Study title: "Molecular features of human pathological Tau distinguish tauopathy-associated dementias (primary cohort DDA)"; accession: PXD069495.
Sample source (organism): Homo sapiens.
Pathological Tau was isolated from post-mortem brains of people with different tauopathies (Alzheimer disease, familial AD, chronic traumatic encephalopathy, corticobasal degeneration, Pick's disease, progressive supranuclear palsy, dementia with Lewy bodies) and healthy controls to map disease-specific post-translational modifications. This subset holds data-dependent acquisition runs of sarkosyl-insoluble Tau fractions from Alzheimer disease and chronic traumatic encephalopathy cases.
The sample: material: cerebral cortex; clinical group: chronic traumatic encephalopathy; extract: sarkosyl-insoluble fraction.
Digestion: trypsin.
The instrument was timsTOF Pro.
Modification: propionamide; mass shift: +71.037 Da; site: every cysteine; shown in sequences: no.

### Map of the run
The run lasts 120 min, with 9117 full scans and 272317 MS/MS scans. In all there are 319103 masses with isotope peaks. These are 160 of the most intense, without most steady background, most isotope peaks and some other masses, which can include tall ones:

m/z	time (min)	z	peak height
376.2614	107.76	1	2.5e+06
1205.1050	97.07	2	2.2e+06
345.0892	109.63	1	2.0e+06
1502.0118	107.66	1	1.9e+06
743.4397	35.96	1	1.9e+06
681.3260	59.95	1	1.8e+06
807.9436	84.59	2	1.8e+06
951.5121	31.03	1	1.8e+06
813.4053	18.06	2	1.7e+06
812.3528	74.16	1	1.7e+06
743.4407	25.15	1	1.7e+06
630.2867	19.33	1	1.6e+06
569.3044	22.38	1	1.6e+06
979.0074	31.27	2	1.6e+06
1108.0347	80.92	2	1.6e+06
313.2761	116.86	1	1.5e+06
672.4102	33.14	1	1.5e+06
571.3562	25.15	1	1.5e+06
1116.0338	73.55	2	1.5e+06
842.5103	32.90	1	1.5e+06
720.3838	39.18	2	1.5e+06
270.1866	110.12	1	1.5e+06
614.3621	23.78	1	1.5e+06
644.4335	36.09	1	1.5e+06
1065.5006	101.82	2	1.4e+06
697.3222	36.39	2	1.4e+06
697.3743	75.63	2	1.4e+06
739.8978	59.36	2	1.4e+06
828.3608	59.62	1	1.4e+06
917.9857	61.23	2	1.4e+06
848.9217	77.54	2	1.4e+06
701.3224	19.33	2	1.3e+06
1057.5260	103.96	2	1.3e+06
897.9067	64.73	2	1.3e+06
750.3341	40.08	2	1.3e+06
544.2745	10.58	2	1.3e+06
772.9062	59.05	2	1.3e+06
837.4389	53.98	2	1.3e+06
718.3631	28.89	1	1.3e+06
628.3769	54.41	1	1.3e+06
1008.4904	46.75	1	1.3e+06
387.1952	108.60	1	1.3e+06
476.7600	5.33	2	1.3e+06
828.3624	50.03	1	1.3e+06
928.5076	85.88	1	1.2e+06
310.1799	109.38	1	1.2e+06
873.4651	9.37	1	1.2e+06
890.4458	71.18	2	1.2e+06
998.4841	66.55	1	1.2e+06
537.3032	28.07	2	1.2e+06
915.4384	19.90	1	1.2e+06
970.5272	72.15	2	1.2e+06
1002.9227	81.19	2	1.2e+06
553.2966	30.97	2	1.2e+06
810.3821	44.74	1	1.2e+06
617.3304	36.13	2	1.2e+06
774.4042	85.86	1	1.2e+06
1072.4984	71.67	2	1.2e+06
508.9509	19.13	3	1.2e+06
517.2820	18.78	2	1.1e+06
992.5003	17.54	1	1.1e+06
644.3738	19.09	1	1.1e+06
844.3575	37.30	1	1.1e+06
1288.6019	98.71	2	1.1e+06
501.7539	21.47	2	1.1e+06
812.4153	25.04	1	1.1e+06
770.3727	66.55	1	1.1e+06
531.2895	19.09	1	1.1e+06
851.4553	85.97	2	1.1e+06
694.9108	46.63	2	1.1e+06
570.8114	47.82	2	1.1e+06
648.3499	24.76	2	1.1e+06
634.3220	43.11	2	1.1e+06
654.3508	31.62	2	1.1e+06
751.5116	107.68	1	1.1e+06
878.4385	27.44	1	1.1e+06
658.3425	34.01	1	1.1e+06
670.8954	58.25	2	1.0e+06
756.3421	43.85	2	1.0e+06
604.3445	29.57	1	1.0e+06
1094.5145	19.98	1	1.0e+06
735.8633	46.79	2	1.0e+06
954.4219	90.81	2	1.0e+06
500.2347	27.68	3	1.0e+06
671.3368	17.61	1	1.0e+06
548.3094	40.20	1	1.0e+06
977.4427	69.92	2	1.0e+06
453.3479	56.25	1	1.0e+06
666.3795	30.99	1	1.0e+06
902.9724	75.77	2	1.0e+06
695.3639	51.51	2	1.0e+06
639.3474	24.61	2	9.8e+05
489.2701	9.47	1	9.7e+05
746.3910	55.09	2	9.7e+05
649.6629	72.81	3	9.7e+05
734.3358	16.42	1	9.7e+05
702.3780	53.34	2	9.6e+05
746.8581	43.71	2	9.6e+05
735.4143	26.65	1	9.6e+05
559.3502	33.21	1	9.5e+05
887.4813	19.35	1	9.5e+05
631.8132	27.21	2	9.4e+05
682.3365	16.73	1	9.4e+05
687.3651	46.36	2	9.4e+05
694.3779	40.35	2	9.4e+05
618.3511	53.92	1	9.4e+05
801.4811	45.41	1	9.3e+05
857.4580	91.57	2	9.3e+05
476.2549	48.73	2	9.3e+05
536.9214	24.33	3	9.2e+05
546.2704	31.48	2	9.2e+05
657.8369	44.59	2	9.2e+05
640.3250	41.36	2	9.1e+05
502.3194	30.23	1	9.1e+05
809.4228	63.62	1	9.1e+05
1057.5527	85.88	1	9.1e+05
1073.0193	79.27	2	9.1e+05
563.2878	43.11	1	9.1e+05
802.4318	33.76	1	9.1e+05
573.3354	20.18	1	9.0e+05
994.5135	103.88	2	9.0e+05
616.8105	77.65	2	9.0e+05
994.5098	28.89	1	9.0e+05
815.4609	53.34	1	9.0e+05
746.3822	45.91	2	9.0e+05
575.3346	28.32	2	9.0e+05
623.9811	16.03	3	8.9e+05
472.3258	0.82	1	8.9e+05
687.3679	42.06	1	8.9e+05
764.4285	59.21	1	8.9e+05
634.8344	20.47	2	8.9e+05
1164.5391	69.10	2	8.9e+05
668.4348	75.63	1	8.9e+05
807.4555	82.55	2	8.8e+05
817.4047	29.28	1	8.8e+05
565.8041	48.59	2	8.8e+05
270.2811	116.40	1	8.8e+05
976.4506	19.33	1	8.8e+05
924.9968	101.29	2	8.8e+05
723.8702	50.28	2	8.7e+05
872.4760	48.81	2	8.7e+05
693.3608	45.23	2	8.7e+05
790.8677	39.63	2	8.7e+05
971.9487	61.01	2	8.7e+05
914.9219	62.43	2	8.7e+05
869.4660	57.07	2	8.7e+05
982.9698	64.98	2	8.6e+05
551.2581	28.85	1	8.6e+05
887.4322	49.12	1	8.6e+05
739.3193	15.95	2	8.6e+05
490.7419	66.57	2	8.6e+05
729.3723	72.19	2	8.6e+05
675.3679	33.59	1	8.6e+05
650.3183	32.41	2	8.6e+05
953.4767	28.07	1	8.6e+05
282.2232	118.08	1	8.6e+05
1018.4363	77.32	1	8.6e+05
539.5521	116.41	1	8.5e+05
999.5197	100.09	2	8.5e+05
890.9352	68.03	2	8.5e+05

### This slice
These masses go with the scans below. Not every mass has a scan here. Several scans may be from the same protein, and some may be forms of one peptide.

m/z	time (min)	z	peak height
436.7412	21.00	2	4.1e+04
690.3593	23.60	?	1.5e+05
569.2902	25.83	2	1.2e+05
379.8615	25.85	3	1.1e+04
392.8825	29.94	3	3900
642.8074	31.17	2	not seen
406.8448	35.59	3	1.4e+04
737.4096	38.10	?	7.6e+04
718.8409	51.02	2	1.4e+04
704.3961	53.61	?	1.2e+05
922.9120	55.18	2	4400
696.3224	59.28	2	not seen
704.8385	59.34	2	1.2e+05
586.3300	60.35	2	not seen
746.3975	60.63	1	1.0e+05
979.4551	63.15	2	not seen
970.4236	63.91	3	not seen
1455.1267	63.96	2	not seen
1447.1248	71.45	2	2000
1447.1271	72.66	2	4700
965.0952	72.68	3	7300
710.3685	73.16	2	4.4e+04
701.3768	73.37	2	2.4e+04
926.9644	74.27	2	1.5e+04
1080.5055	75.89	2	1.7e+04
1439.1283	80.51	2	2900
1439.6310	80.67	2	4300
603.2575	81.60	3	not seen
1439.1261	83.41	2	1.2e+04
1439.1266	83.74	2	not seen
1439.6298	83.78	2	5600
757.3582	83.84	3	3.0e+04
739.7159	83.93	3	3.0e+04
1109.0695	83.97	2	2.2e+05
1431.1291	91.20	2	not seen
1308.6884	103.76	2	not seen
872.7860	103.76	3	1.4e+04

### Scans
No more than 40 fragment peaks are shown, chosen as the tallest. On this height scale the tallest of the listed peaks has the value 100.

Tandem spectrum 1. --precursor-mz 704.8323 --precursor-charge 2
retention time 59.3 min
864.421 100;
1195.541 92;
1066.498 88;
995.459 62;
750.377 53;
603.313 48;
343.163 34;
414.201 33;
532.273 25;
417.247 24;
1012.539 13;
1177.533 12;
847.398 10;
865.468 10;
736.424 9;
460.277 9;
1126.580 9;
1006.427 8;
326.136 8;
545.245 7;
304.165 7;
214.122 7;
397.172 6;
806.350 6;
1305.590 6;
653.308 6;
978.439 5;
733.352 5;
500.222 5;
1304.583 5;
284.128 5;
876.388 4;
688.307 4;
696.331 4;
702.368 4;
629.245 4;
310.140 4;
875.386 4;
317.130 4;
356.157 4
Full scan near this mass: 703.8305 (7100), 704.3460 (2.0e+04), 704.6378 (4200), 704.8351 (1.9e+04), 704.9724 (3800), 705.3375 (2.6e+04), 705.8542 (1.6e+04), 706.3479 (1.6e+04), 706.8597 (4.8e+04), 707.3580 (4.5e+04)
Proposed peptide: NVEAMNFADIER
Est. probability: 0.99
Also possible: none in contention
Annotation:
304.165,y(2)
417.247,y(3)
532.273,y(4)
603.313,y(5)
750.377,y(6)
864.421,y(7)
995.459,y(8)
1066.498,y(9)
1195.541,y(10)
214.122,b(2)
343.163,b(3)
414.201,b(4)
545.245,b(5)
806.350,b(7)
733.352,y(6)-NH3
847.398,y(7)-NH3
978.439,y(8)-NH3
1177.533,y(10)-H2O
326.136,b(3)-NH3
397.172,b(4)-NH3
317.130,int AMN

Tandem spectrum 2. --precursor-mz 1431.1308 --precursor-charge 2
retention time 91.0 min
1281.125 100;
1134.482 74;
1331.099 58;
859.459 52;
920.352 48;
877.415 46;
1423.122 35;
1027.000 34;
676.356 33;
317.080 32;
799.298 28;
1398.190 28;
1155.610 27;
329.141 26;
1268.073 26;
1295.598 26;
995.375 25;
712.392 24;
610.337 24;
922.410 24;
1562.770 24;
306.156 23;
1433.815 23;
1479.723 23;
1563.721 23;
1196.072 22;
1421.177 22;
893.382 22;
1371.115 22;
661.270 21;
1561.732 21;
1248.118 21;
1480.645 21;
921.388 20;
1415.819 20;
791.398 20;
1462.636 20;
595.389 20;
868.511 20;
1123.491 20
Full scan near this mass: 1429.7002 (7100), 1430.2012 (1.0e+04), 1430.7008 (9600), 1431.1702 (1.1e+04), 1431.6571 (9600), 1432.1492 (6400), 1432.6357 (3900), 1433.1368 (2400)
Proposed peptide: EAQNTCAMLTTFNEIDMSNIQEMR
Est. probability: 0.90
Also possible: none in contention
Annotation:
306.156,y(2)
676.356,y(5)
877.415,y(7)
1123.491,y(9)
1331.099,y(22)(2+)
329.141,b(3)
920.352,b(8)
1134.482,b(10)
1462.636,y(12)-NH3

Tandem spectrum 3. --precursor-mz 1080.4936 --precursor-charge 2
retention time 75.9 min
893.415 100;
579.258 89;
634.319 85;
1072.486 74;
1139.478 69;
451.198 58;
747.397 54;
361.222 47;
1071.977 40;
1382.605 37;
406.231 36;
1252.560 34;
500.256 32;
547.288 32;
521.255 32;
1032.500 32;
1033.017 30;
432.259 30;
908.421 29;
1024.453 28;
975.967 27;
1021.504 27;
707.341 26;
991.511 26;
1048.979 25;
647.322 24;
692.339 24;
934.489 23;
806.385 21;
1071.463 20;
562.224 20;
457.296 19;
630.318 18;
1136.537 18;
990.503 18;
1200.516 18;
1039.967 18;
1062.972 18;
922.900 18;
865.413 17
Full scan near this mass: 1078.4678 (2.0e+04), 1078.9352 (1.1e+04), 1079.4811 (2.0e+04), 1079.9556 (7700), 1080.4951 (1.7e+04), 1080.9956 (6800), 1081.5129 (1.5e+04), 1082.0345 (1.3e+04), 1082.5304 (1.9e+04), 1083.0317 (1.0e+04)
Proposed peptide: AMLTTFNEIDMSNIQEM[+15.9949]R
Est. probability: 0.99
Also possible: none in contention
Annotation:
451.198,y(3)
579.258,y(4)
692.339,y(5)
806.385,y(6)
893.415,y(7)
1024.453,y(8)
1139.478,y(9)
1252.560,y(10)
922.900,y(15)(2+)
908.421,b(8)
1021.504,b(9)
1136.537,b(10)
562.224,y(4)-NH3
500.256,b(5)-H2O
647.322,b(6)-H2O
1071.977,precursor-NH3(2+)
1072.486,precursor-NH3(2+) iso1

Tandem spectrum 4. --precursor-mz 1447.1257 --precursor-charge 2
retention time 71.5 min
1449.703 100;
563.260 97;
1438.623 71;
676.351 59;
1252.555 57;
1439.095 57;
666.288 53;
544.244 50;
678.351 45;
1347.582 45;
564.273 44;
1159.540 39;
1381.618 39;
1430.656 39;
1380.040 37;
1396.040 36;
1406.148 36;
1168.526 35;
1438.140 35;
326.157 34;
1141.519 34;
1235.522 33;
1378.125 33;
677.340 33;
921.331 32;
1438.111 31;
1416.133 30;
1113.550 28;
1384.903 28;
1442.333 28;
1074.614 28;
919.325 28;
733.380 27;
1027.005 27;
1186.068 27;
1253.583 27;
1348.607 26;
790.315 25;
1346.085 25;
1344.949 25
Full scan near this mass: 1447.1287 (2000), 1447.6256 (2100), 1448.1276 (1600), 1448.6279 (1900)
Proposed peptide: EAQNTCAM[+15.9949]LTTFNEIDM[+15.9949]SNIQEMR
Est. probability: 0.60
Also possible: none in contention
Annotation:
563.260,y(4)
676.351,y(5)
1252.555,y(10)
1381.618,y(11)
544.244,b(5)
1235.522,y(10)-NH3
919.325,b(8)-NH3
1438.111,precursor-H2O(2+)
1438.623,precursor-NH3(2+)

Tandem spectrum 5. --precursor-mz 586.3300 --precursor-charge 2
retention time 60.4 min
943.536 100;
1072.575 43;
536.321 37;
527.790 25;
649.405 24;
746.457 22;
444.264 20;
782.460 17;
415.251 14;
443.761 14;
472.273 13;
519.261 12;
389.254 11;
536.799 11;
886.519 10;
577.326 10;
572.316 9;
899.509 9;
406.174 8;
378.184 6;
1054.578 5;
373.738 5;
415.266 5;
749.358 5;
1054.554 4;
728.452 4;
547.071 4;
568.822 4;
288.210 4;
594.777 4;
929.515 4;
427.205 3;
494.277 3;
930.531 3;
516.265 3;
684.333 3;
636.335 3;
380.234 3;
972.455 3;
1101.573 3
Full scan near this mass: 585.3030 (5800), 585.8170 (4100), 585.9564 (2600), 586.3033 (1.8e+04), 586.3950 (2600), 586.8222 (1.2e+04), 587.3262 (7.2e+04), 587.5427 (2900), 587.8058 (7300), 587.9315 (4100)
Proposed peptide: VEGGT[-18.0106]PLFTLR
Est. probability: 0.90
Also possible: none in contention
Annotation:
389.254,y(3)
536.321,y(4)
649.405,y(5)
746.457,y(6)
373.738,y(6)(2+)
415.251,y(7)(2+)
886.519,y(8)
443.761,y(8)(2+)
943.536,y(9)
472.273,y(9)(2+)
1072.575,y(10)
536.799,y(10)(2+)
636.335,b(7)
728.452,y(6)-H2O
1054.578,y(10)-H2O
527.790,y(10)-H2O(2+)
577.326,precursor-H2O(2+)

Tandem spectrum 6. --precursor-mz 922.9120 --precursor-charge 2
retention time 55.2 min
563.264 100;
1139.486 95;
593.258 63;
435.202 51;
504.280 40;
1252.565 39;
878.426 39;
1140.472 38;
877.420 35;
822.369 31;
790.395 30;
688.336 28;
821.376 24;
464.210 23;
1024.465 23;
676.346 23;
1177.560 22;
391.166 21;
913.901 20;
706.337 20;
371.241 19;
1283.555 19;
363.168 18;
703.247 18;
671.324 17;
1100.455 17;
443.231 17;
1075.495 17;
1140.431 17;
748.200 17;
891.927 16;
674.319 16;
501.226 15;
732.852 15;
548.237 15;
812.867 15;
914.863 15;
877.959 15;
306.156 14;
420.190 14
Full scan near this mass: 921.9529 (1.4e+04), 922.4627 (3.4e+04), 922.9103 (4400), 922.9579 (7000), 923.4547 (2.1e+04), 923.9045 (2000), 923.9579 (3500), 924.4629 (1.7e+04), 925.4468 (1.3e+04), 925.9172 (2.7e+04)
Relative to scan 3, this peptide measures about 315.16 Da lighter. Shared peaks include that scan's y(8), y(9) and y(10). Moved by the same mass: that scan's b(8) to 593.258 (b(5) here), b(9) to 706.337 (b(6) here), b(10) to 821.376 (b(7) here).
Proposed peptide: TTFNEIDM[+15.9949]SNIQEMR
Est. probability: 0.99
Also possible: none in contention
Annotation:
306.156,y(2)
435.202,y(3)
563.264,y(4)
676.346,y(5)
790.395,y(6)
877.420,y(7)
1024.465,y(8)
1139.486,y(9)
1252.565,y(10)
464.210,b(4)
593.258,b(5)
706.337,b(6)
821.376,b(7)
812.867,y(13)-H2O(2+)
688.336,b(6)-H2O
913.901,precursor-H2O(2+)
363.168,int TFN
878.426,y(7) iso1

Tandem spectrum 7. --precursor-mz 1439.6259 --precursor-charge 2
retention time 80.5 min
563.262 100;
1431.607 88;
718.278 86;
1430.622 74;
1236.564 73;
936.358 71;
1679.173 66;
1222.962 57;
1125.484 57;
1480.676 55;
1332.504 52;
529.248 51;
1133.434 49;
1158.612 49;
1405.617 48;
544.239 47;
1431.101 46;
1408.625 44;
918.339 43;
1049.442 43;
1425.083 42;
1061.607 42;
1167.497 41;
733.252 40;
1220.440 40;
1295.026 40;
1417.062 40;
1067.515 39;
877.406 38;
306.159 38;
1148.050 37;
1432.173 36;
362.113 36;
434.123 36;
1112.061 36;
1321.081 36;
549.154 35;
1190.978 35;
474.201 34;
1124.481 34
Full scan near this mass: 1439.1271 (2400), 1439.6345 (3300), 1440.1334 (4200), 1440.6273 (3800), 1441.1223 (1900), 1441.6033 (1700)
Proposed peptide: EAQNTCAM[+15.9949]LTTFN[+0.9840]EIDMSNIQEMR
Est. probability: 0.25
Also possible: EAQNTCAM[+15.9949]LTTFNEIDMSNIQEMR at M+1 (confidence 0.20)
Deamidation and a 13C precursor both add about 1 Da.
Annotation (top candidate):
306.159,y(2)
563.262,y(4)
877.406,y(7)
1236.564,y(10)
544.239,b(5)
718.278,b(6)
936.358,b(8)
1049.442,b(9)
918.339,b(8)-H2O
1430.622,precursor-H2O(2+)
1431.101,precursor-NH3(2+)
1431.607,precursor-NH3(2+) iso1

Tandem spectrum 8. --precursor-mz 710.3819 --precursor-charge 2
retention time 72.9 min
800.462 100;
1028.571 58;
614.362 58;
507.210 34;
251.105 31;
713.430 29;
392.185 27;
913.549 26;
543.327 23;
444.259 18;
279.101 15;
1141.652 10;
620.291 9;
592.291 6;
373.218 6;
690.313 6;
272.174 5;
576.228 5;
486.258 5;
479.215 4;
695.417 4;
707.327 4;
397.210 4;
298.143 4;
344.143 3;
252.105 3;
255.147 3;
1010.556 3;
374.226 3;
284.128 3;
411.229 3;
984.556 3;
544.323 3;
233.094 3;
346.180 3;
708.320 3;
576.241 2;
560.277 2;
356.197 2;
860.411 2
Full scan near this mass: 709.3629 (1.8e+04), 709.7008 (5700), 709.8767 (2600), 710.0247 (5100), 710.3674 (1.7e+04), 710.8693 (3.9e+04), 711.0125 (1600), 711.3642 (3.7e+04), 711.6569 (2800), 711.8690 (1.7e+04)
Proposed peptide: DYIDISVAVATPR
Est. probability: 0.99
Also possible: none in contention
Annotation:
272.174,y(2)
373.218,y(3)
444.259,y(4)
543.327,y(5)
614.362,y(6)
713.430,y(7)
800.462,y(8)
913.549,y(9)
1028.571,y(10)
1141.652,y(11)
279.101,b(2)
392.185,b(3)
507.210,b(4)
620.291,b(5)
707.327,b(6)
255.147,y(2)-NH3
356.197,y(3)-NH3
695.417,y(7)-H2O
1010.556,y(10)-H2O
251.105,a(2)
479.215,a(4)

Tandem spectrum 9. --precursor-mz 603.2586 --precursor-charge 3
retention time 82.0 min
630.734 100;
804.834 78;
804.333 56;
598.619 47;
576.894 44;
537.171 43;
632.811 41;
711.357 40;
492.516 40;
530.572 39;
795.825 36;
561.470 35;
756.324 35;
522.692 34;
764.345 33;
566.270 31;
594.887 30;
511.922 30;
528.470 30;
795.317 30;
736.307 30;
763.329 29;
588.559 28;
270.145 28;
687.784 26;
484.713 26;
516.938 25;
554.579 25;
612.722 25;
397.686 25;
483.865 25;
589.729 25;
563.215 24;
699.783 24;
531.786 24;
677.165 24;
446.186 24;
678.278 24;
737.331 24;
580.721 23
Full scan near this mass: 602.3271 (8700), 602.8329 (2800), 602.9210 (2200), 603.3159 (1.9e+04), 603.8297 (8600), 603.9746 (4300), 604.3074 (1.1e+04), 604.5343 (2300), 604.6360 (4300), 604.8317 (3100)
Proposed peptide: none found

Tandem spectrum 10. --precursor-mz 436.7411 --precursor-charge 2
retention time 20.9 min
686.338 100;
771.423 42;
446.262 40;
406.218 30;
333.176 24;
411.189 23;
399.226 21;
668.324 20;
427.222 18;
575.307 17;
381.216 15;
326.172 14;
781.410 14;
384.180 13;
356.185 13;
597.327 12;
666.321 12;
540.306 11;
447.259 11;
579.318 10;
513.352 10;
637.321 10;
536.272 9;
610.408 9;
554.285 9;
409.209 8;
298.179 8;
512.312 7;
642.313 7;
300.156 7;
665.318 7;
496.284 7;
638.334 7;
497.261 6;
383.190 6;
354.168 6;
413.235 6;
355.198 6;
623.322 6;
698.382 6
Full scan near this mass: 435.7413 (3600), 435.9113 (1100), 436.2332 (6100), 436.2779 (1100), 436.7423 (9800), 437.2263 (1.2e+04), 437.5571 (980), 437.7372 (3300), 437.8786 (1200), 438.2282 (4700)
Proposed peptide: TIT[-18.0106]ELGEK
Est. probability: 0.60
Also possible: T[-18.0106]ITELGEK (confidence 0.20)
These differ only in where the modification sits.
Annotation (top candidate):
333.176,y(3)
446.262,y(4)
575.307,y(5)
771.423,y(7)
298.179,b(3)
427.222,b(4)
540.306,b(5)
597.327,b(6)
409.209,b(4)-H2O
579.318,b(6)-H2O
399.226,a(4)
512.312,a(5)
300.156,int ELG
326.172,int IT[-18.0106]E

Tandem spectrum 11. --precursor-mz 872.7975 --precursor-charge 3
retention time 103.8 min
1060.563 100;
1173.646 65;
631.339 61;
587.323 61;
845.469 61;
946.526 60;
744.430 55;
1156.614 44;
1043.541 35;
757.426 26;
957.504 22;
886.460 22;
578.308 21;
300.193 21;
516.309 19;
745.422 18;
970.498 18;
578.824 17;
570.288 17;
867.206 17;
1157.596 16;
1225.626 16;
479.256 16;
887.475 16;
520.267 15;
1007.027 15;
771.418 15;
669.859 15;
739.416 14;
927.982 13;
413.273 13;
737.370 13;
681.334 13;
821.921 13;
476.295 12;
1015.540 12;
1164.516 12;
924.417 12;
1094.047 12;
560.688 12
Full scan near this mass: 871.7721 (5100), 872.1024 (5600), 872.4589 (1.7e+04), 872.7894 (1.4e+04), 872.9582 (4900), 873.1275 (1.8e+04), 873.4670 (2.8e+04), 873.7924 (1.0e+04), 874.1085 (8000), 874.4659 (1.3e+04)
Proposed peptide: SVLLCGIEAQACILNTTLDLLDR
Est. probability: 0.99
Also possible: none in contention
Annotation:
516.309,y(4)
631.339,y(5)
744.430,y(6)
845.469,y(7)
946.526,y(8)
1060.563,y(9)
1173.646,y(10)
1015.540,y(18)(2+)
300.193,b(3)
413.273,b(4)
587.323,b(5)
757.426,b(7)
886.460,b(8)
957.504,b(9)
1156.614,b(11)
1043.541,y(9)-NH3
578.824,y(10)-NH3(2+)
821.921,y(14)-NH3(2+)
1007.027,y(18)-NH3(2+)
1094.047,y(19)-NH3(2+)
739.416,b(7)-H2O

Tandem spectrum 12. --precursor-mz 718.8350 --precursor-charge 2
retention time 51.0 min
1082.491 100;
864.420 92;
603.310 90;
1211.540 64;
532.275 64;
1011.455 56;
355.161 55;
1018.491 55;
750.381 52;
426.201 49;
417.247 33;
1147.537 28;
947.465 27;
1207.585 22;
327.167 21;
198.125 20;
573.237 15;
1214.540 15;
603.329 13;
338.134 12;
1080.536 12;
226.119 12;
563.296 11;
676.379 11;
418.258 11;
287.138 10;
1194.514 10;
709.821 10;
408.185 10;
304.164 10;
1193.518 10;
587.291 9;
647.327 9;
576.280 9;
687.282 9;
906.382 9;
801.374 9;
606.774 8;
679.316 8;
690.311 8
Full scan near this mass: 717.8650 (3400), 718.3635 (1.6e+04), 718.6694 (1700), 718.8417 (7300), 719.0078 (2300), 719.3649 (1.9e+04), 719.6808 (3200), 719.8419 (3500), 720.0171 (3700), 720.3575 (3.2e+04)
Against scan 1, this peptide measures about 28.01 Da heavier. Shared peaks include scan 1's y(2), y(3), y(4), y(5), y(6) and y(7). Moved by the same mass: that scan's b(5) to 573.237.
Proposed peptide: [+27.9949]-NVEAMNFADIER
Est. probability: 0.55
Also possible: none in contention
Annotation:
304.164,y(2)
417.247,y(3)
532.275,y(4)
603.310,y(5)
750.381,y(6)
864.420,y(7)
573.237,b(5)
687.282,b(6)
287.138,y(2)-NH3
709.821,precursor-H2O(2+)

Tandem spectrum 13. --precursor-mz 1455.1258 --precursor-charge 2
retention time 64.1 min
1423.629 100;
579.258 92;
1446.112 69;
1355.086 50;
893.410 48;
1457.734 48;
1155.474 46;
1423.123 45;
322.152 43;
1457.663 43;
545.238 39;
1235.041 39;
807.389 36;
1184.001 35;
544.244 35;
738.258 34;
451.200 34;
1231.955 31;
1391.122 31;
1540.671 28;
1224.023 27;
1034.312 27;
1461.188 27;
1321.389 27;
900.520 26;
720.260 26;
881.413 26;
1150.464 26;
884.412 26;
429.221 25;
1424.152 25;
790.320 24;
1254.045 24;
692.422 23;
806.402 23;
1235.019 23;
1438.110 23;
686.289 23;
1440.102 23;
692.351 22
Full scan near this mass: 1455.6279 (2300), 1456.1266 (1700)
Proposed peptide: unidentified

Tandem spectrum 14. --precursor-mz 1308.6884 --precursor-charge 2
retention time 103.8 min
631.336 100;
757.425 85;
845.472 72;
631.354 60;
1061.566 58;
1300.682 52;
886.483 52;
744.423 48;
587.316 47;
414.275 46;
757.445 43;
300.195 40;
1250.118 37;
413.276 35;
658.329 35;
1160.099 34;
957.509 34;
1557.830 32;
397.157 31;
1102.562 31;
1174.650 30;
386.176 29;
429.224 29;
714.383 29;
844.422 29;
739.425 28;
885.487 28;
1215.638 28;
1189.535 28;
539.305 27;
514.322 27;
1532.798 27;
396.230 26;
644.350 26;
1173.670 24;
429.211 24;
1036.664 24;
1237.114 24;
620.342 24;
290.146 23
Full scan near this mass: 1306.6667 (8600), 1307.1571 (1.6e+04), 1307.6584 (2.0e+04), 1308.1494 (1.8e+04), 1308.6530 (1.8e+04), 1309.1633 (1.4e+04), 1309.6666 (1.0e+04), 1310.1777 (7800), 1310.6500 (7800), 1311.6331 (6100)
Same neutral mass as scan 11, in a different charge state and at about the same time. Recurring here: scan 11's b(4), b(5), b(7), b(9), y(5), y(6), y(7) and y(10).
Proposed peptide: SVLLCGIEAQACILNTTLDLLDR
Est. probability: 0.99
Also possible: none in contention
Annotation:
290.146,y(2)
631.336,y(5)
744.423,y(6)
845.472,y(7)
1173.670,y(10)
1102.562,y(19)(2+)
1215.638,y(21)(2+)
300.195,b(3)
413.276,b(4)
587.316,b(5)
644.350,b(6)
757.425,b(7)
886.483,b(8)
957.509,b(9)
739.425,b(7)-H2O

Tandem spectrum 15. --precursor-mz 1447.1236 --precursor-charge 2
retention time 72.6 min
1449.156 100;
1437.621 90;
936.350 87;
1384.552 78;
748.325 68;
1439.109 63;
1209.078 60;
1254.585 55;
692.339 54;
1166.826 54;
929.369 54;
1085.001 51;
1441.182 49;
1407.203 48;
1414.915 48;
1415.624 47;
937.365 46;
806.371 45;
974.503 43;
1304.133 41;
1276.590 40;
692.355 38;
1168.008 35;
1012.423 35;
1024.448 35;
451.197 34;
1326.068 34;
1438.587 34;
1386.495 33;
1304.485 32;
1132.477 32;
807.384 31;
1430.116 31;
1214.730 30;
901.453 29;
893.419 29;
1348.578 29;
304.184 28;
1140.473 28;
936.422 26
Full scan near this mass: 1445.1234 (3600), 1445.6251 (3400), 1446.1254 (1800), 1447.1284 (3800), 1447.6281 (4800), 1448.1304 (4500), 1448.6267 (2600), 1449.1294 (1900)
Relative to scan 3, this peptide measures about 733.26 Da heavier. Recurring here: scan 3's y(3), y(5), y(6), y(7) and y(8).
Proposed peptide: EAQNTCAM[+15.9949]LTTFNEIDMSNIQEM[+15.9949]R
Est. probability: 0.90
Also possible: none in contention
Annotation:
451.197,y(3)
692.339,y(5)
806.371,y(6)
893.419,y(7)
1024.448,y(8)
748.325,y(12)(2+)
936.350,b(8)
1132.477,b(10)-H2O
1438.587,precursor-NH3(2+)

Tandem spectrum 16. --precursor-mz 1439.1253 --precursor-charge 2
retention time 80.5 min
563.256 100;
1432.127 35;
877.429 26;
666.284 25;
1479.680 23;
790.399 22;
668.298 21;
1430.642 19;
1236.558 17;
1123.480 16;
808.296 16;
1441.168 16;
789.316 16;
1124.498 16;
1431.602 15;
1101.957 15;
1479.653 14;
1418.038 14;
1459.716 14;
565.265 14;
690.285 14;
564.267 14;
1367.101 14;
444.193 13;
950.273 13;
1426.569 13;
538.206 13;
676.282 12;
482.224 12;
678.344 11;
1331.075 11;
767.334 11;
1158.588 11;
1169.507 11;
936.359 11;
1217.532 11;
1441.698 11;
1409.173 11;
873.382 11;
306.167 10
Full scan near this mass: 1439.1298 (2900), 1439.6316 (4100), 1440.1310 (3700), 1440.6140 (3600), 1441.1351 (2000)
Relative to scan 2, the neutral mass is about 15.99 Da heavier. Recurring here: that scan's y(7) and y(9). Moved by the same mass: scan 2's b(8) to 936.359.
Proposed peptide: EAQNTCAM[+15.9949]LTTFNEIDMSNIQEMR
Est. probability: 0.90
Also possible: none in contention
Annotation:
563.256,y(4)
790.399,y(6)
877.429,y(7)
1123.480,y(9)
1236.558,y(10)
1479.653,y(12)
789.316,b(7)
936.359,b(8)
1430.642,precursor-NH3(2+)

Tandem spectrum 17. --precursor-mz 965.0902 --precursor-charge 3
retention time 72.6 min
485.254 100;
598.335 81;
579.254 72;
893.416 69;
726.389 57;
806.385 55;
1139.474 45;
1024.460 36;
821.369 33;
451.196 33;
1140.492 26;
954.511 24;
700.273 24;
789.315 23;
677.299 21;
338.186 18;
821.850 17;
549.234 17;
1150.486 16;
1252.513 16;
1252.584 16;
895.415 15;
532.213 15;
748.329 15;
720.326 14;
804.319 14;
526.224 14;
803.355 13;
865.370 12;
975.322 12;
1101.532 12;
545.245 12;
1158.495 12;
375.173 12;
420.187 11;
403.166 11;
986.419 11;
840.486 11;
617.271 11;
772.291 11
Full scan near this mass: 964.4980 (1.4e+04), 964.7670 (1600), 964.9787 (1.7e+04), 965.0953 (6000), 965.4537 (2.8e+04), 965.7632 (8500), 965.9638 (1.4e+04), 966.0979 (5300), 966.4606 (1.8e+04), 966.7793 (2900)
Same neutral mass as scan 15, in a different charge state and at about the same time. Recurring here: scan 15's y(3), y(6), y(7), y(8) and y(12)(2+).
Proposed peptide: EAQNTCAM[+15.9949]LTTFNEIDMSNIQEM[+15.9949]R
Est. probability: 0.90
Also possible: none in contention
Annotation:
451.196,y(3)
579.254,y(4)
806.385,y(6)
893.416,y(7)
1024.460,y(8)
1139.474,y(9)
1252.584,y(10)
748.329,y(12)(2+)
821.850,y(13)(2+)
789.315,b(7)
1150.486,b(10)
526.224,b(5)-H2O
700.273,b(6)-H2O
772.291,b(7)-NH3

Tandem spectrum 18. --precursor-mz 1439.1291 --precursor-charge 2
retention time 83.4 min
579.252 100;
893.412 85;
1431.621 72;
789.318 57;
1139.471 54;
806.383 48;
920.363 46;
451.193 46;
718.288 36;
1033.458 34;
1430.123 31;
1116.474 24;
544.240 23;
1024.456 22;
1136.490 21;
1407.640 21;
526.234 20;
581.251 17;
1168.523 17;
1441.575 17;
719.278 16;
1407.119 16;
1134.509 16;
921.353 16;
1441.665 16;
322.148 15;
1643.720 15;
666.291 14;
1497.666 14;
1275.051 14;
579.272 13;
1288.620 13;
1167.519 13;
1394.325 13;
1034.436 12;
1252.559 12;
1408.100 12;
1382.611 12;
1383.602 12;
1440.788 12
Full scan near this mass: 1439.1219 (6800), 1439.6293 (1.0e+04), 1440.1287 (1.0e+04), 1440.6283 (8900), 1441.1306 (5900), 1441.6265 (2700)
Against scan 15, the neutral mass is about 15.99 Da lighter. The peaks in common include scan 15's y(3), y(6), y(7) and y(8). Shifted by that mass: scan 15's b(8) to 920.363.
Proposed peptide: EAQNTCAMLTTFNEIDMSNIQEM[+15.9949]R
Est. probability: 0.98
Also possible: none in contention
Annotation:
451.193,y(3)
579.252,y(4)
806.383,y(6)
893.412,y(7)
1024.456,y(8)
1139.471,y(9)
1252.559,y(10)
1167.519,y(19)(2+)
1275.051,y(21)(2+)
544.240,b(5)
718.288,b(6)
789.318,b(7)
920.363,b(8)
1033.458,b(9)
1134.509,b(10)
1382.611,b(12)
526.234,b(5)-H2O
1116.474,b(10)-H2O
1430.123,precursor-H2O(2+)

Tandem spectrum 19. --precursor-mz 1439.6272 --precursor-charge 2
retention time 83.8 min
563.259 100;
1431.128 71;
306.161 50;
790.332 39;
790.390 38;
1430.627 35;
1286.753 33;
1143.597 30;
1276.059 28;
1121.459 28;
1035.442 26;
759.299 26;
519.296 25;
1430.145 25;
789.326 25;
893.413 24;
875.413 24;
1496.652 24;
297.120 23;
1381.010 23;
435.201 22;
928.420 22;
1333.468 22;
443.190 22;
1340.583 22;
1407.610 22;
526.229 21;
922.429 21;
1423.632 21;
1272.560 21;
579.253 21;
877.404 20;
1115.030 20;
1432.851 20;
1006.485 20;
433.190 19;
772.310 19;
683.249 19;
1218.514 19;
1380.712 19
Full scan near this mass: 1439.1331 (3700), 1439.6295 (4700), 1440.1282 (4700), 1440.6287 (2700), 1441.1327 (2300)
Compared with scan 16, the neutral mass is about 1.00 Da heavier. The peaks in common include that scan's b(7), y(4) and y(6).
Proposed peptide: EAQNTCAMLTTFN[+0.9840]EIDM[+15.9949]SNIQEMR
Est. probability: 0.55
Also possible: EAQNTCAM[+15.9949]LTTFN[+0.9840]EIDMSNIQEMR (confidence 0.05); EAQNTCAMLTTFNEIDM[+15.9949]SN[+0.9840]IQEMR (confidence 0.05)
These differ only in where the modification sits.
Annotation (top candidate):
306.161,y(2)
435.201,y(3)
563.259,y(4)
790.390,y(6)
877.404,y(7)
1496.652,y(12)
1218.514,y(20)(2+)
443.190,b(4)
789.326,b(7)
1121.459,y(9)-H2O
526.229,b(5)-H2O
1430.627,precursor-H2O(2+)
1431.128,precursor-NH3(2+)

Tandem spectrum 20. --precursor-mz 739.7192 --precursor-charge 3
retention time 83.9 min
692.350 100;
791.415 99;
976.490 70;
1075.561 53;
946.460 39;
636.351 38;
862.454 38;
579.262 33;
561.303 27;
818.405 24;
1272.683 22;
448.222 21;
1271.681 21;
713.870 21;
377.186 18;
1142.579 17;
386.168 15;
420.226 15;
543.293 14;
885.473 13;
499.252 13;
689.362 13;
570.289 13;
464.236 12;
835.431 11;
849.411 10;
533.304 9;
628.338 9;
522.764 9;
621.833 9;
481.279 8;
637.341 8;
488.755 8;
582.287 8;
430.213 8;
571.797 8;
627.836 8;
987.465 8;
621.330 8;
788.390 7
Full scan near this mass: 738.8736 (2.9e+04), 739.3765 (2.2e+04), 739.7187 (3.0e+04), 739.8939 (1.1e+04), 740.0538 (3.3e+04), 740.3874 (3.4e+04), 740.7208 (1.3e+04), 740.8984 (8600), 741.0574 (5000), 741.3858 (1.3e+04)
Proposed peptide: ASAFALQEQPVVNAVIDDTTK
Est. probability: 0.99
Also possible: none in contention
Annotation:
464.236,y(4)
579.262,y(5)
692.350,y(6)
791.415,y(7)
862.454,y(8)
976.490,y(9)
488.755,y(9)(2+)
1075.561,y(10)
1271.681,y(12)
636.351,y(12)(2+)
885.473,y(16)(2+)
377.186,b(4)
448.222,b(5)
561.303,b(6)
689.362,b(7)
818.405,b(8)
946.460,b(9)
1142.579,b(11)
627.836,y(12)-NH3(2+)
430.213,b(5)-H2O
543.293,b(6)-H2O
420.226,a(5)
386.168,int QEQ
481.279,int PVVNA
499.252,int LQEQ
628.338,y(12)-NH3(2+) iso1
1272.683,y(12) iso1

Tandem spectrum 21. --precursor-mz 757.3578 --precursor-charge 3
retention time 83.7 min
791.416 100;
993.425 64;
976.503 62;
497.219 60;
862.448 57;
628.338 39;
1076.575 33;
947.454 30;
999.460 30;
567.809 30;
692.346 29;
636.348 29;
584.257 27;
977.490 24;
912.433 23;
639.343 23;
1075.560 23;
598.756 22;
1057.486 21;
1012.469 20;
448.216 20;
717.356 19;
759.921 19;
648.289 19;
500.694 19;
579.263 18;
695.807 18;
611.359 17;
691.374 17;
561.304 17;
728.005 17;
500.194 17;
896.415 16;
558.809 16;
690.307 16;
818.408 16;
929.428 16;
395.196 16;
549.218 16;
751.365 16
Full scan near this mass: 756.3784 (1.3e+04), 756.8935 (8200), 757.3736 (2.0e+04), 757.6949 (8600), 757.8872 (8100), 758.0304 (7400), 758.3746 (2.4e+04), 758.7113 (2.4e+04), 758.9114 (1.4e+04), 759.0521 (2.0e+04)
Relative to scan 20, the neutral mass is about 52.92 Da heavier. The peaks in common include that scan's b(6), y(5), y(6), y(7), y(8), y(9), y(10) and y(12)(2+).
Proposed peptide: ASAFALQEQPVVNAVIDDTTK with an iron(III) ion in place of three protons (+52.911 Da) (unlocalised)
Est. probability: 0.90
Also possible: none in contention
Annotation:
579.263,y(5)
692.346,y(6)
791.416,y(7)
862.448,y(8)
976.503,y(9)
1075.560,y(10)
636.348,y(12)(2+)
947.454,y(17)(2+)
448.216,b(5)
561.304,b(6)
691.374,y(13)-H2O(2+)
1012.469,y(18)-NH3(2+)
751.365,precursor-H2O(3+)

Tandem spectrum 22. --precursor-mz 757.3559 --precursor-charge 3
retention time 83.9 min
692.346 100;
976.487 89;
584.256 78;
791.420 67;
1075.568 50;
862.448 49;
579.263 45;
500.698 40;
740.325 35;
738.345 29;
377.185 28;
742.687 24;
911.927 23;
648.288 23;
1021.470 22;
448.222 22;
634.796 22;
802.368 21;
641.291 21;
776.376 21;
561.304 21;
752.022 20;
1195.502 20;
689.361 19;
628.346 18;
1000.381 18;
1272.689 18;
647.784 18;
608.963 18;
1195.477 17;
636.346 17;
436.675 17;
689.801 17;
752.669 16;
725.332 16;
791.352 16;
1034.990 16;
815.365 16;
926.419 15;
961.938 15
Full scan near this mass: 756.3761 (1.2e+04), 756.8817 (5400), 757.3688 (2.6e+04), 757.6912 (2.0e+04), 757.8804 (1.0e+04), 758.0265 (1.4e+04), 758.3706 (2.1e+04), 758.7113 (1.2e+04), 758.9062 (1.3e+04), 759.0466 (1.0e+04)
Same precursor as scan 21 and at about the same time. The peaks in common include scan 21's b(6), y(5), y(6), y(7), y(8), y(9), y(10) and y(12)(2+).
Proposed peptide: ASAFALQEQPVVNAVIDDTTK, carrying an iron(III) ion in place of three protons (+52.911 Da) at an undetermined site
Est. probability: 0.90
Also possible: none in contention
Annotation:
579.263,y(5)
692.346,y(6)
791.420,y(7)
862.448,y(8)
976.487,y(9)
1075.568,y(10)
636.346,y(12)(2+)
791.352,y(14)(2+)
911.927,y(16)(2+)
377.185,b(4)
448.222,b(5)
561.304,b(6)
689.361,b(7)
1195.502,b(11)

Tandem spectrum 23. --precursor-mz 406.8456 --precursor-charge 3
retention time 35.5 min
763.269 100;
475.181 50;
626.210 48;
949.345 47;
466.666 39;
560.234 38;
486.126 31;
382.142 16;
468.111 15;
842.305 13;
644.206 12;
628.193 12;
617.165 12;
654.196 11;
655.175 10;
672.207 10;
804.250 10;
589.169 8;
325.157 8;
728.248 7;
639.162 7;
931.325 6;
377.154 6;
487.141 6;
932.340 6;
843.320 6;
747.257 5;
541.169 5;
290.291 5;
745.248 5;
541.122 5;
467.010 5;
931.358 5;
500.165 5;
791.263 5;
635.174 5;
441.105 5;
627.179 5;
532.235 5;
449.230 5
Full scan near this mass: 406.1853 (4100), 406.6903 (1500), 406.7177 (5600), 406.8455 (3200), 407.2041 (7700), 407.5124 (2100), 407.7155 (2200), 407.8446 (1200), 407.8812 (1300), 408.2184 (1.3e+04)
Proposed peptide: no confident match

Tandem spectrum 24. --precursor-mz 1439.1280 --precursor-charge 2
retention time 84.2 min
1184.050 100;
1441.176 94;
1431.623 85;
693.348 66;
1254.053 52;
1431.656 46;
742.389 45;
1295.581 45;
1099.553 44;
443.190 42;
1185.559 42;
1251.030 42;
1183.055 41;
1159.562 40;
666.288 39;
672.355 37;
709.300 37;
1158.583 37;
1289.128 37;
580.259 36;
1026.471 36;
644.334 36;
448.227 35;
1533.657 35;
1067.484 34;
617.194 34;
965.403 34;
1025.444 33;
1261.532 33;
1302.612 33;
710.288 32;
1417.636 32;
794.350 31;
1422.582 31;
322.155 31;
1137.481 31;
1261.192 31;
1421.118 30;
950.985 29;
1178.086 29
Proposed peptide: EAQNTCAMLTTFNEIDMSNIQEM[+15.9949]R
Est. probability: 0.40
Also possible: PMASGYGRMWEDPMGARGQCM[+15.9949]SGASR at M+1 (confidence 0.15); EAQNTCAMLTTFNEIDM[+15.9949]SNIQEMR (confidence 0.10); EAQNTCAM[+15.9949]LTTFNEIDMSNIQEMR (confidence 0.10)
Annotation (top candidate):
322.155,y(2)
443.190,b(4)
742.389,y(6)-CH4SO
1431.656,y(12)-CH4SO

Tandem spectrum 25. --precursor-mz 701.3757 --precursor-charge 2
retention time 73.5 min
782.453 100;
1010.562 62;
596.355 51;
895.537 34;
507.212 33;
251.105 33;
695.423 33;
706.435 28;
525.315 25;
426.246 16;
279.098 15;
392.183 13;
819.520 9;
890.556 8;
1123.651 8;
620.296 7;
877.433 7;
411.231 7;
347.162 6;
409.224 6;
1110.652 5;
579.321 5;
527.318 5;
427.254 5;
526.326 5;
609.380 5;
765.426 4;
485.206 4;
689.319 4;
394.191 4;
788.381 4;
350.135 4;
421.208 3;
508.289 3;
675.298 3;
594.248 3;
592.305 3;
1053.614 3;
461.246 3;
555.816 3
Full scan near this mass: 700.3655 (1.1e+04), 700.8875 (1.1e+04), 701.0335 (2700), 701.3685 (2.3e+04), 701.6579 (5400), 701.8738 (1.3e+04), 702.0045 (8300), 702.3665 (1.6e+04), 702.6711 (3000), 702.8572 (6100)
Relative to scan 8, this peptide measures about 18.01 Da lighter. The peaks in common include that scan's b(2), b(3), b(4) and b(5). Shifted by that mass: scan 8's y(4) to 426.246, y(5) to 525.315, y(6) to 596.355, y(7) to 695.423, y(8) to 782.453.
Proposed peptide: DYIDISVAVAT[-18.0106]PR
Est. probability: 0.85
Also possible: none in contention
Annotation:
426.246,y(4)
525.315,y(5)
596.355,y(6)
695.423,y(7)
782.453,y(8)
895.537,y(9)
1010.562,y(10)
1123.651,y(11)
279.098,b(2)
392.183,b(3)
507.212,b(4)
620.296,b(5)
877.433,b(8)
409.224,y(4)-NH3
508.289,y(5)-NH3
579.321,y(6)-NH3
765.426,y(8)-NH3
689.319,b(6)-H2O
788.381,b(7)-H2O
251.105,a(2)

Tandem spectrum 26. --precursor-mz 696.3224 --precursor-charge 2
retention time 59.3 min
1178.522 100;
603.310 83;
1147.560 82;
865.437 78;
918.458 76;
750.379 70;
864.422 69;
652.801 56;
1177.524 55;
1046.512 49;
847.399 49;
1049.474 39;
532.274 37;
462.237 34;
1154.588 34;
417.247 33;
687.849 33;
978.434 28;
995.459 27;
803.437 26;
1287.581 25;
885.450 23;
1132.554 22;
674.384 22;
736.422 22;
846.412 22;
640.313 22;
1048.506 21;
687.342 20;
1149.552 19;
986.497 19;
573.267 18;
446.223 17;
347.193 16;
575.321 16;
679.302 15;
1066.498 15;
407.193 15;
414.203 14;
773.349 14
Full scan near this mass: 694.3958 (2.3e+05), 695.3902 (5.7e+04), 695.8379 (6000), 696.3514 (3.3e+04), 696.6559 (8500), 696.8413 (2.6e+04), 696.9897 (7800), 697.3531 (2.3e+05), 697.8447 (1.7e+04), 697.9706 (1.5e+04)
Proposed peptide: not identified

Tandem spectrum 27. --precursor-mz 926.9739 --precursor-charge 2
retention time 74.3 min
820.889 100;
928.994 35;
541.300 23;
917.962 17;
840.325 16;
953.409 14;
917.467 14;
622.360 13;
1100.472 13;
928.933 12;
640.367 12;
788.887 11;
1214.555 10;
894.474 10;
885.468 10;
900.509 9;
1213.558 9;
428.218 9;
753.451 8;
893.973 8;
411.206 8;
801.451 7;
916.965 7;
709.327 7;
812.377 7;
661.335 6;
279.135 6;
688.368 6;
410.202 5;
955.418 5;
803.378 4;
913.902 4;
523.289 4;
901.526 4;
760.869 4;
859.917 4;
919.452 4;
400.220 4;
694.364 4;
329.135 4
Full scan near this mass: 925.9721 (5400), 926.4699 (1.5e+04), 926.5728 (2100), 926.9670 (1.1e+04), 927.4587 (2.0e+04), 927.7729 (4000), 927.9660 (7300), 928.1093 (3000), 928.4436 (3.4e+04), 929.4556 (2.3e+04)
Proposed peptide: VLPGSSVLFLCDM[+15.9949]QEK
Est. probability: 0.90
Also possible: none in contention
Annotation:
840.325,y(6)
953.409,y(7)
1100.472,y(8)
1213.558,y(9)
820.889,y(14)(2+)
541.300,b(6)
640.367,b(7)
753.451,b(8)
788.887,y(14)-CH4SO(2+)
812.377,y(14)-NH3(2+)
523.289,b(6)-H2O
622.360,b(7)-H2O
917.962,precursor-H2O(2+)
1214.555,y(9) iso1

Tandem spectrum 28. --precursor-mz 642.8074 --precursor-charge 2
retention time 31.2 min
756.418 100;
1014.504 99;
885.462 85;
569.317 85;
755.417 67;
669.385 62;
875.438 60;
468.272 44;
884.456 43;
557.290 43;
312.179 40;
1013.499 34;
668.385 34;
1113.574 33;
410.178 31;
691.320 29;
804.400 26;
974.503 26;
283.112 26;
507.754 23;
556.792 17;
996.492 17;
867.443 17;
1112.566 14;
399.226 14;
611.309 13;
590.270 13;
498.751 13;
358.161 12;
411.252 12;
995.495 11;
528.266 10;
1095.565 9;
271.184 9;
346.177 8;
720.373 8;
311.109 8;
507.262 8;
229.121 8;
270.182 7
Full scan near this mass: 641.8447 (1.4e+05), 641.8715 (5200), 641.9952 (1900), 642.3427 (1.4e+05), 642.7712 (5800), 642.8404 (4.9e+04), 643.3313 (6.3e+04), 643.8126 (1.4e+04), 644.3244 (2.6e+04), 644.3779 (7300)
Proposed peptide: M[+15.9949]YVALTYDHR
Est. probability: 0.99
Also possible: none in contention
Annotation:
312.179,y(2)
590.270,y(4)
691.320,y(5)
804.400,y(6)
875.438,y(7)
974.503,y(8)
311.109,b(2)
410.178,b(3)
346.177,b(3)-CH4SO
283.112,a(2)

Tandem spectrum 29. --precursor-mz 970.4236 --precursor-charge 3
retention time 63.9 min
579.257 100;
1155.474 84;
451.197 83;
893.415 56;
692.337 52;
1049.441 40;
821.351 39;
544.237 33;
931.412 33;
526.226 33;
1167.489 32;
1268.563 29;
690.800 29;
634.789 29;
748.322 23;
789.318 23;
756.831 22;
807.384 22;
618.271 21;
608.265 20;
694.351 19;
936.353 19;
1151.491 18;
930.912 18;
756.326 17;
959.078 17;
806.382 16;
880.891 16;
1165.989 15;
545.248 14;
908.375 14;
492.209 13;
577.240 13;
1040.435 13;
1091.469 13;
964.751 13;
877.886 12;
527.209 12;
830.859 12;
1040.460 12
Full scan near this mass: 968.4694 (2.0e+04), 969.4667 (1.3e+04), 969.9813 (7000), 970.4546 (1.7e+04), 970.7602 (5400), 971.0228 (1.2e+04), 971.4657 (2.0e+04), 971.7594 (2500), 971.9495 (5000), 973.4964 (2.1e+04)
Proposed peptide: EAQNTCAMLTTFNEIDM[+31.9898]SNIQEM[+15.9949]R
Est. probability: 0.25
Also possible: EAQNTCAM[+15.9949]LTTFNEIDM[+31.9898]SNIQEMR (confidence 0.10)
These differ only in where the modification sits.
Annotation (top candidate):
451.197,y(3)
579.257,y(4)
692.337,y(5)
806.382,y(6)
893.415,y(7)
544.237,b(5)
789.318,b(7)
577.240,y(9)-H2O(2+)
526.226,b(5)-H2O
527.209,b(5)-NH3
964.751,precursor-NH3(3+)
492.209,int TFNE

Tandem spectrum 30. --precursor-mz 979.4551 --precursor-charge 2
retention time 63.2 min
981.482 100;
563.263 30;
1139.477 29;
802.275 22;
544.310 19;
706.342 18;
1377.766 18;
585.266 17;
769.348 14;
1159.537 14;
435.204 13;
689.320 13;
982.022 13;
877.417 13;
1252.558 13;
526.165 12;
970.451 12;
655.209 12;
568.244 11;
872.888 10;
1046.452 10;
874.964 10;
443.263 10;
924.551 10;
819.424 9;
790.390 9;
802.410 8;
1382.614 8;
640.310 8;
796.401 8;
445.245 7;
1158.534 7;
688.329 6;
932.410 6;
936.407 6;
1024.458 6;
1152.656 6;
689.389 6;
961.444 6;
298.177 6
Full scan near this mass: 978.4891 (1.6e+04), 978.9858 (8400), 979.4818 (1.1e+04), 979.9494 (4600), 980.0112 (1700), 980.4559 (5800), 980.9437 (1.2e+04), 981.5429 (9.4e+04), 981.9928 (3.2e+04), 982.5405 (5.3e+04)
Relative to scan 6, this peptide measures about 113.09 Da heavier. The peaks in common include scan 6's y(3), y(4), y(6), y(7), y(8), y(9) and y(10). Moved by the same mass: that scan's b(5) to 706.342 (b(6) here), b(6) to 819.424 (b(7) here).
Proposed peptide: LTTFNEIDM[+15.9949]SNIQEMR
Est. probability: 0.90
Also possible: none in contention
Annotation:
435.204,y(3)
563.263,y(4)
790.390,y(6)
877.417,y(7)
1024.458,y(8)
1139.477,y(9)
1252.558,y(10)
706.342,b(6)
819.424,b(7)
298.177,b(3)-H2O
445.245,b(4)-H2O
688.329,b(6)-H2O
689.320,b(6)-NH3
802.410,b(7)-NH3
970.451,precursor-H2O(2+)

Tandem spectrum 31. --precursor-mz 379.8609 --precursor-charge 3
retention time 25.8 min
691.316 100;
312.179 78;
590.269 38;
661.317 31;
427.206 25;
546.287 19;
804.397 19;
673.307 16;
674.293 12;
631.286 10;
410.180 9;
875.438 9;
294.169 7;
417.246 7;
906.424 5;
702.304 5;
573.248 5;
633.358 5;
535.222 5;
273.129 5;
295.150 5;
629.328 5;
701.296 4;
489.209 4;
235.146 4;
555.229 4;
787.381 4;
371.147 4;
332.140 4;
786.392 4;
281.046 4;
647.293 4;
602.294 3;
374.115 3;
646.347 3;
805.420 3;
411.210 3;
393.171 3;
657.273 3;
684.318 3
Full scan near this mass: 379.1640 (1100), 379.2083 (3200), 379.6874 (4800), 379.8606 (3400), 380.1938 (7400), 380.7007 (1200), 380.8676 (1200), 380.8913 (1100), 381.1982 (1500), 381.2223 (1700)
Against scan 28, the neutral mass is about 147.04 Da lighter. The peaks in common include that scan's y(2), y(4), y(5), y(6) and y(7).
Proposed peptide: YVALTYDHR
Est. probability: 0.99
Also possible: none in contention
Annotation:
312.179,y(2)
427.206,y(3)
590.269,y(4)
691.316,y(5)
804.397,y(6)
875.438,y(7)
294.169,y(2)-H2O
295.150,y(2)-NH3
410.180,y(3)-NH3
573.248,y(4)-NH3
673.307,y(5)-H2O
674.293,y(5)-NH3
786.392,y(6)-H2O
787.381,y(6)-NH3
235.146,a(2)

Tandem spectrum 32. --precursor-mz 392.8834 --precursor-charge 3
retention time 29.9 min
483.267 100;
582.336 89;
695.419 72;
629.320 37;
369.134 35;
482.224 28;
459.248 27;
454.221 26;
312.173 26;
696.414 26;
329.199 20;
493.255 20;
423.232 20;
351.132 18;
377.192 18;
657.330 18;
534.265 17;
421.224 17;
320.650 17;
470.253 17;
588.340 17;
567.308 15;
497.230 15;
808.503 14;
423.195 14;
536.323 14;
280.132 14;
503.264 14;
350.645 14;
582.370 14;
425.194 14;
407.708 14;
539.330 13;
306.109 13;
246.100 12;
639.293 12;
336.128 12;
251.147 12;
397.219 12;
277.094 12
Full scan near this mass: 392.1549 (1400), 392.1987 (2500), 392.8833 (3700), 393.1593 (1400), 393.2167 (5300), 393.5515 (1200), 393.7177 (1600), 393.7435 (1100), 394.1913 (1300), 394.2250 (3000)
Proposed peptide: GCHLLVAT[-18.0106]PGR
Est. probability: 0.85
Also possible: none in contention
Annotation:
483.267,y(5)
582.336,y(6)
695.419,y(7)
808.503,y(8)
369.134,b(3)
425.194,int CHL

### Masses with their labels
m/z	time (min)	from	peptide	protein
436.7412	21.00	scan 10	TIT[-18.0106]ELGEK (site uncertain)	DLST
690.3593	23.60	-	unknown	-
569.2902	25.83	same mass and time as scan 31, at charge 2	YVALTYDHR	DLST
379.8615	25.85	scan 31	YVALTYDHR	DLST
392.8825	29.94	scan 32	GCHLLVAT[-18.0106]PGR	DDX3X (or a close relative)
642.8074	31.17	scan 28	M[+15.9949]YVALTYDHR	DLST
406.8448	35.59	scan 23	unknown	-
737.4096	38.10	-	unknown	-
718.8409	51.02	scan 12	[+27.9949]-NVEAMNFADIER (uncertain)	DLST, if the peptide is right
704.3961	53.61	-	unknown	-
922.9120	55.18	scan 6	TTFNEIDM[+15.9949]SNIQEMR	DLST
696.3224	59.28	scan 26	unknown	-
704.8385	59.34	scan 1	NVEAMNFADIER	DLST
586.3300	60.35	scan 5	VEGGT[-18.0106]PLFTLR	DLST
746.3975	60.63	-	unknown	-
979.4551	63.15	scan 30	LTTFNEIDM[+15.9949]SNIQEMR	DLST
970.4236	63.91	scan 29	EAQNTCAMLTTFNEIDM[+31.9898]SNIQEM[+15.9949]R (only a guess)	DLST, if the peptide is right
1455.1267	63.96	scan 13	unknown	-
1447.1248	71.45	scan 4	EAQNTCAM[+15.9949]LTTFNEIDM[+15.9949]SNIQEMR (uncertain)	DLST, if the peptide is right
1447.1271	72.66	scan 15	EAQNTCAM[+15.9949]LTTFNEIDMSNIQEM[+15.9949]R	DLST
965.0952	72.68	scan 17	EAQNTCAM[+15.9949]LTTFNEIDMSNIQEM[+15.9949]R	DLST
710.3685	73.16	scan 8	DYIDISVAVATPR	DLST
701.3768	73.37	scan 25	DYIDISVAVAT[-18.0106]PR	DLST
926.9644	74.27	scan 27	VLPGSSVLFLCDM[+15.9949]QEK	ISOC2
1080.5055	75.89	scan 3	AMLTTFNEIDMSNIQEM[+15.9949]R	DLST
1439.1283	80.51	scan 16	EAQNTCAM[+15.9949]LTTFNEIDMSNIQEMR	DLST
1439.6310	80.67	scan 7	EAQNTCAM[+15.9949]LTTFN[+0.9840]EIDMSNIQEMR (only a guess)	DLST, if the peptide is right
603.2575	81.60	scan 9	unknown	-
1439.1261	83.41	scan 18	EAQNTCAMLTTFNEIDMSNIQEM[+15.9949]R	DLST
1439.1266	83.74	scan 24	EAQNTCAMLTTFNEIDMSNIQEM[+15.9949]R (only a guess)	DLST, if the peptide is right
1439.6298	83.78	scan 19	EAQNTCAMLTTFN[+0.9840]EIDM[+15.9949]SNIQEMR (uncertain)	DLST, if the peptide is right
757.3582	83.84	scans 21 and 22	ASAFALQEQPVVNAVIDDTTK, carrying an iron(III) ion in place of three protons (+52.911 Da) at an undetermined site	DLST
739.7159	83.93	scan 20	ASAFALQEQPVVNAVIDDTTK	DLST
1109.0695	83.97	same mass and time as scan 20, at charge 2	ASAFALQEQPVVNAVIDDTTK	DLST
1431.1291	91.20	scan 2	EAQNTCAMLTTFNEIDMSNIQEMR	DLST
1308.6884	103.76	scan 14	SVLLCGIEAQACILNTTLDLLDR	ISOC2
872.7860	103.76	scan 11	SVLLCGIEAQACILNTTLDLLDR	ISOC2

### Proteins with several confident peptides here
- Scans 1, 2, 3, 5, 6, 8, 10, 15, 16, 17, 18, 20, 21, 22, 25, 28, 30 and 31: 11 peptides of Dihydrolipoyllysine-residue succinyltransferase component of 2-oxoglutarate dehydrogenase complex, mitochondrial (DLST, P36957). These scans cover residues 134-144, 240-263, 287-307, 313-325, 334-353 and 416-425 of its 453 residues. Scans 4, 7, 12, 19, 24 and 29 may belong here too.
- Scans 11, 14 and 27: 2 peptides of Isochorismatase domain-containing protein 2 (ISOC2, Q96AB3). These scans cover residues 11-26 and 103-125 of its 205 residues.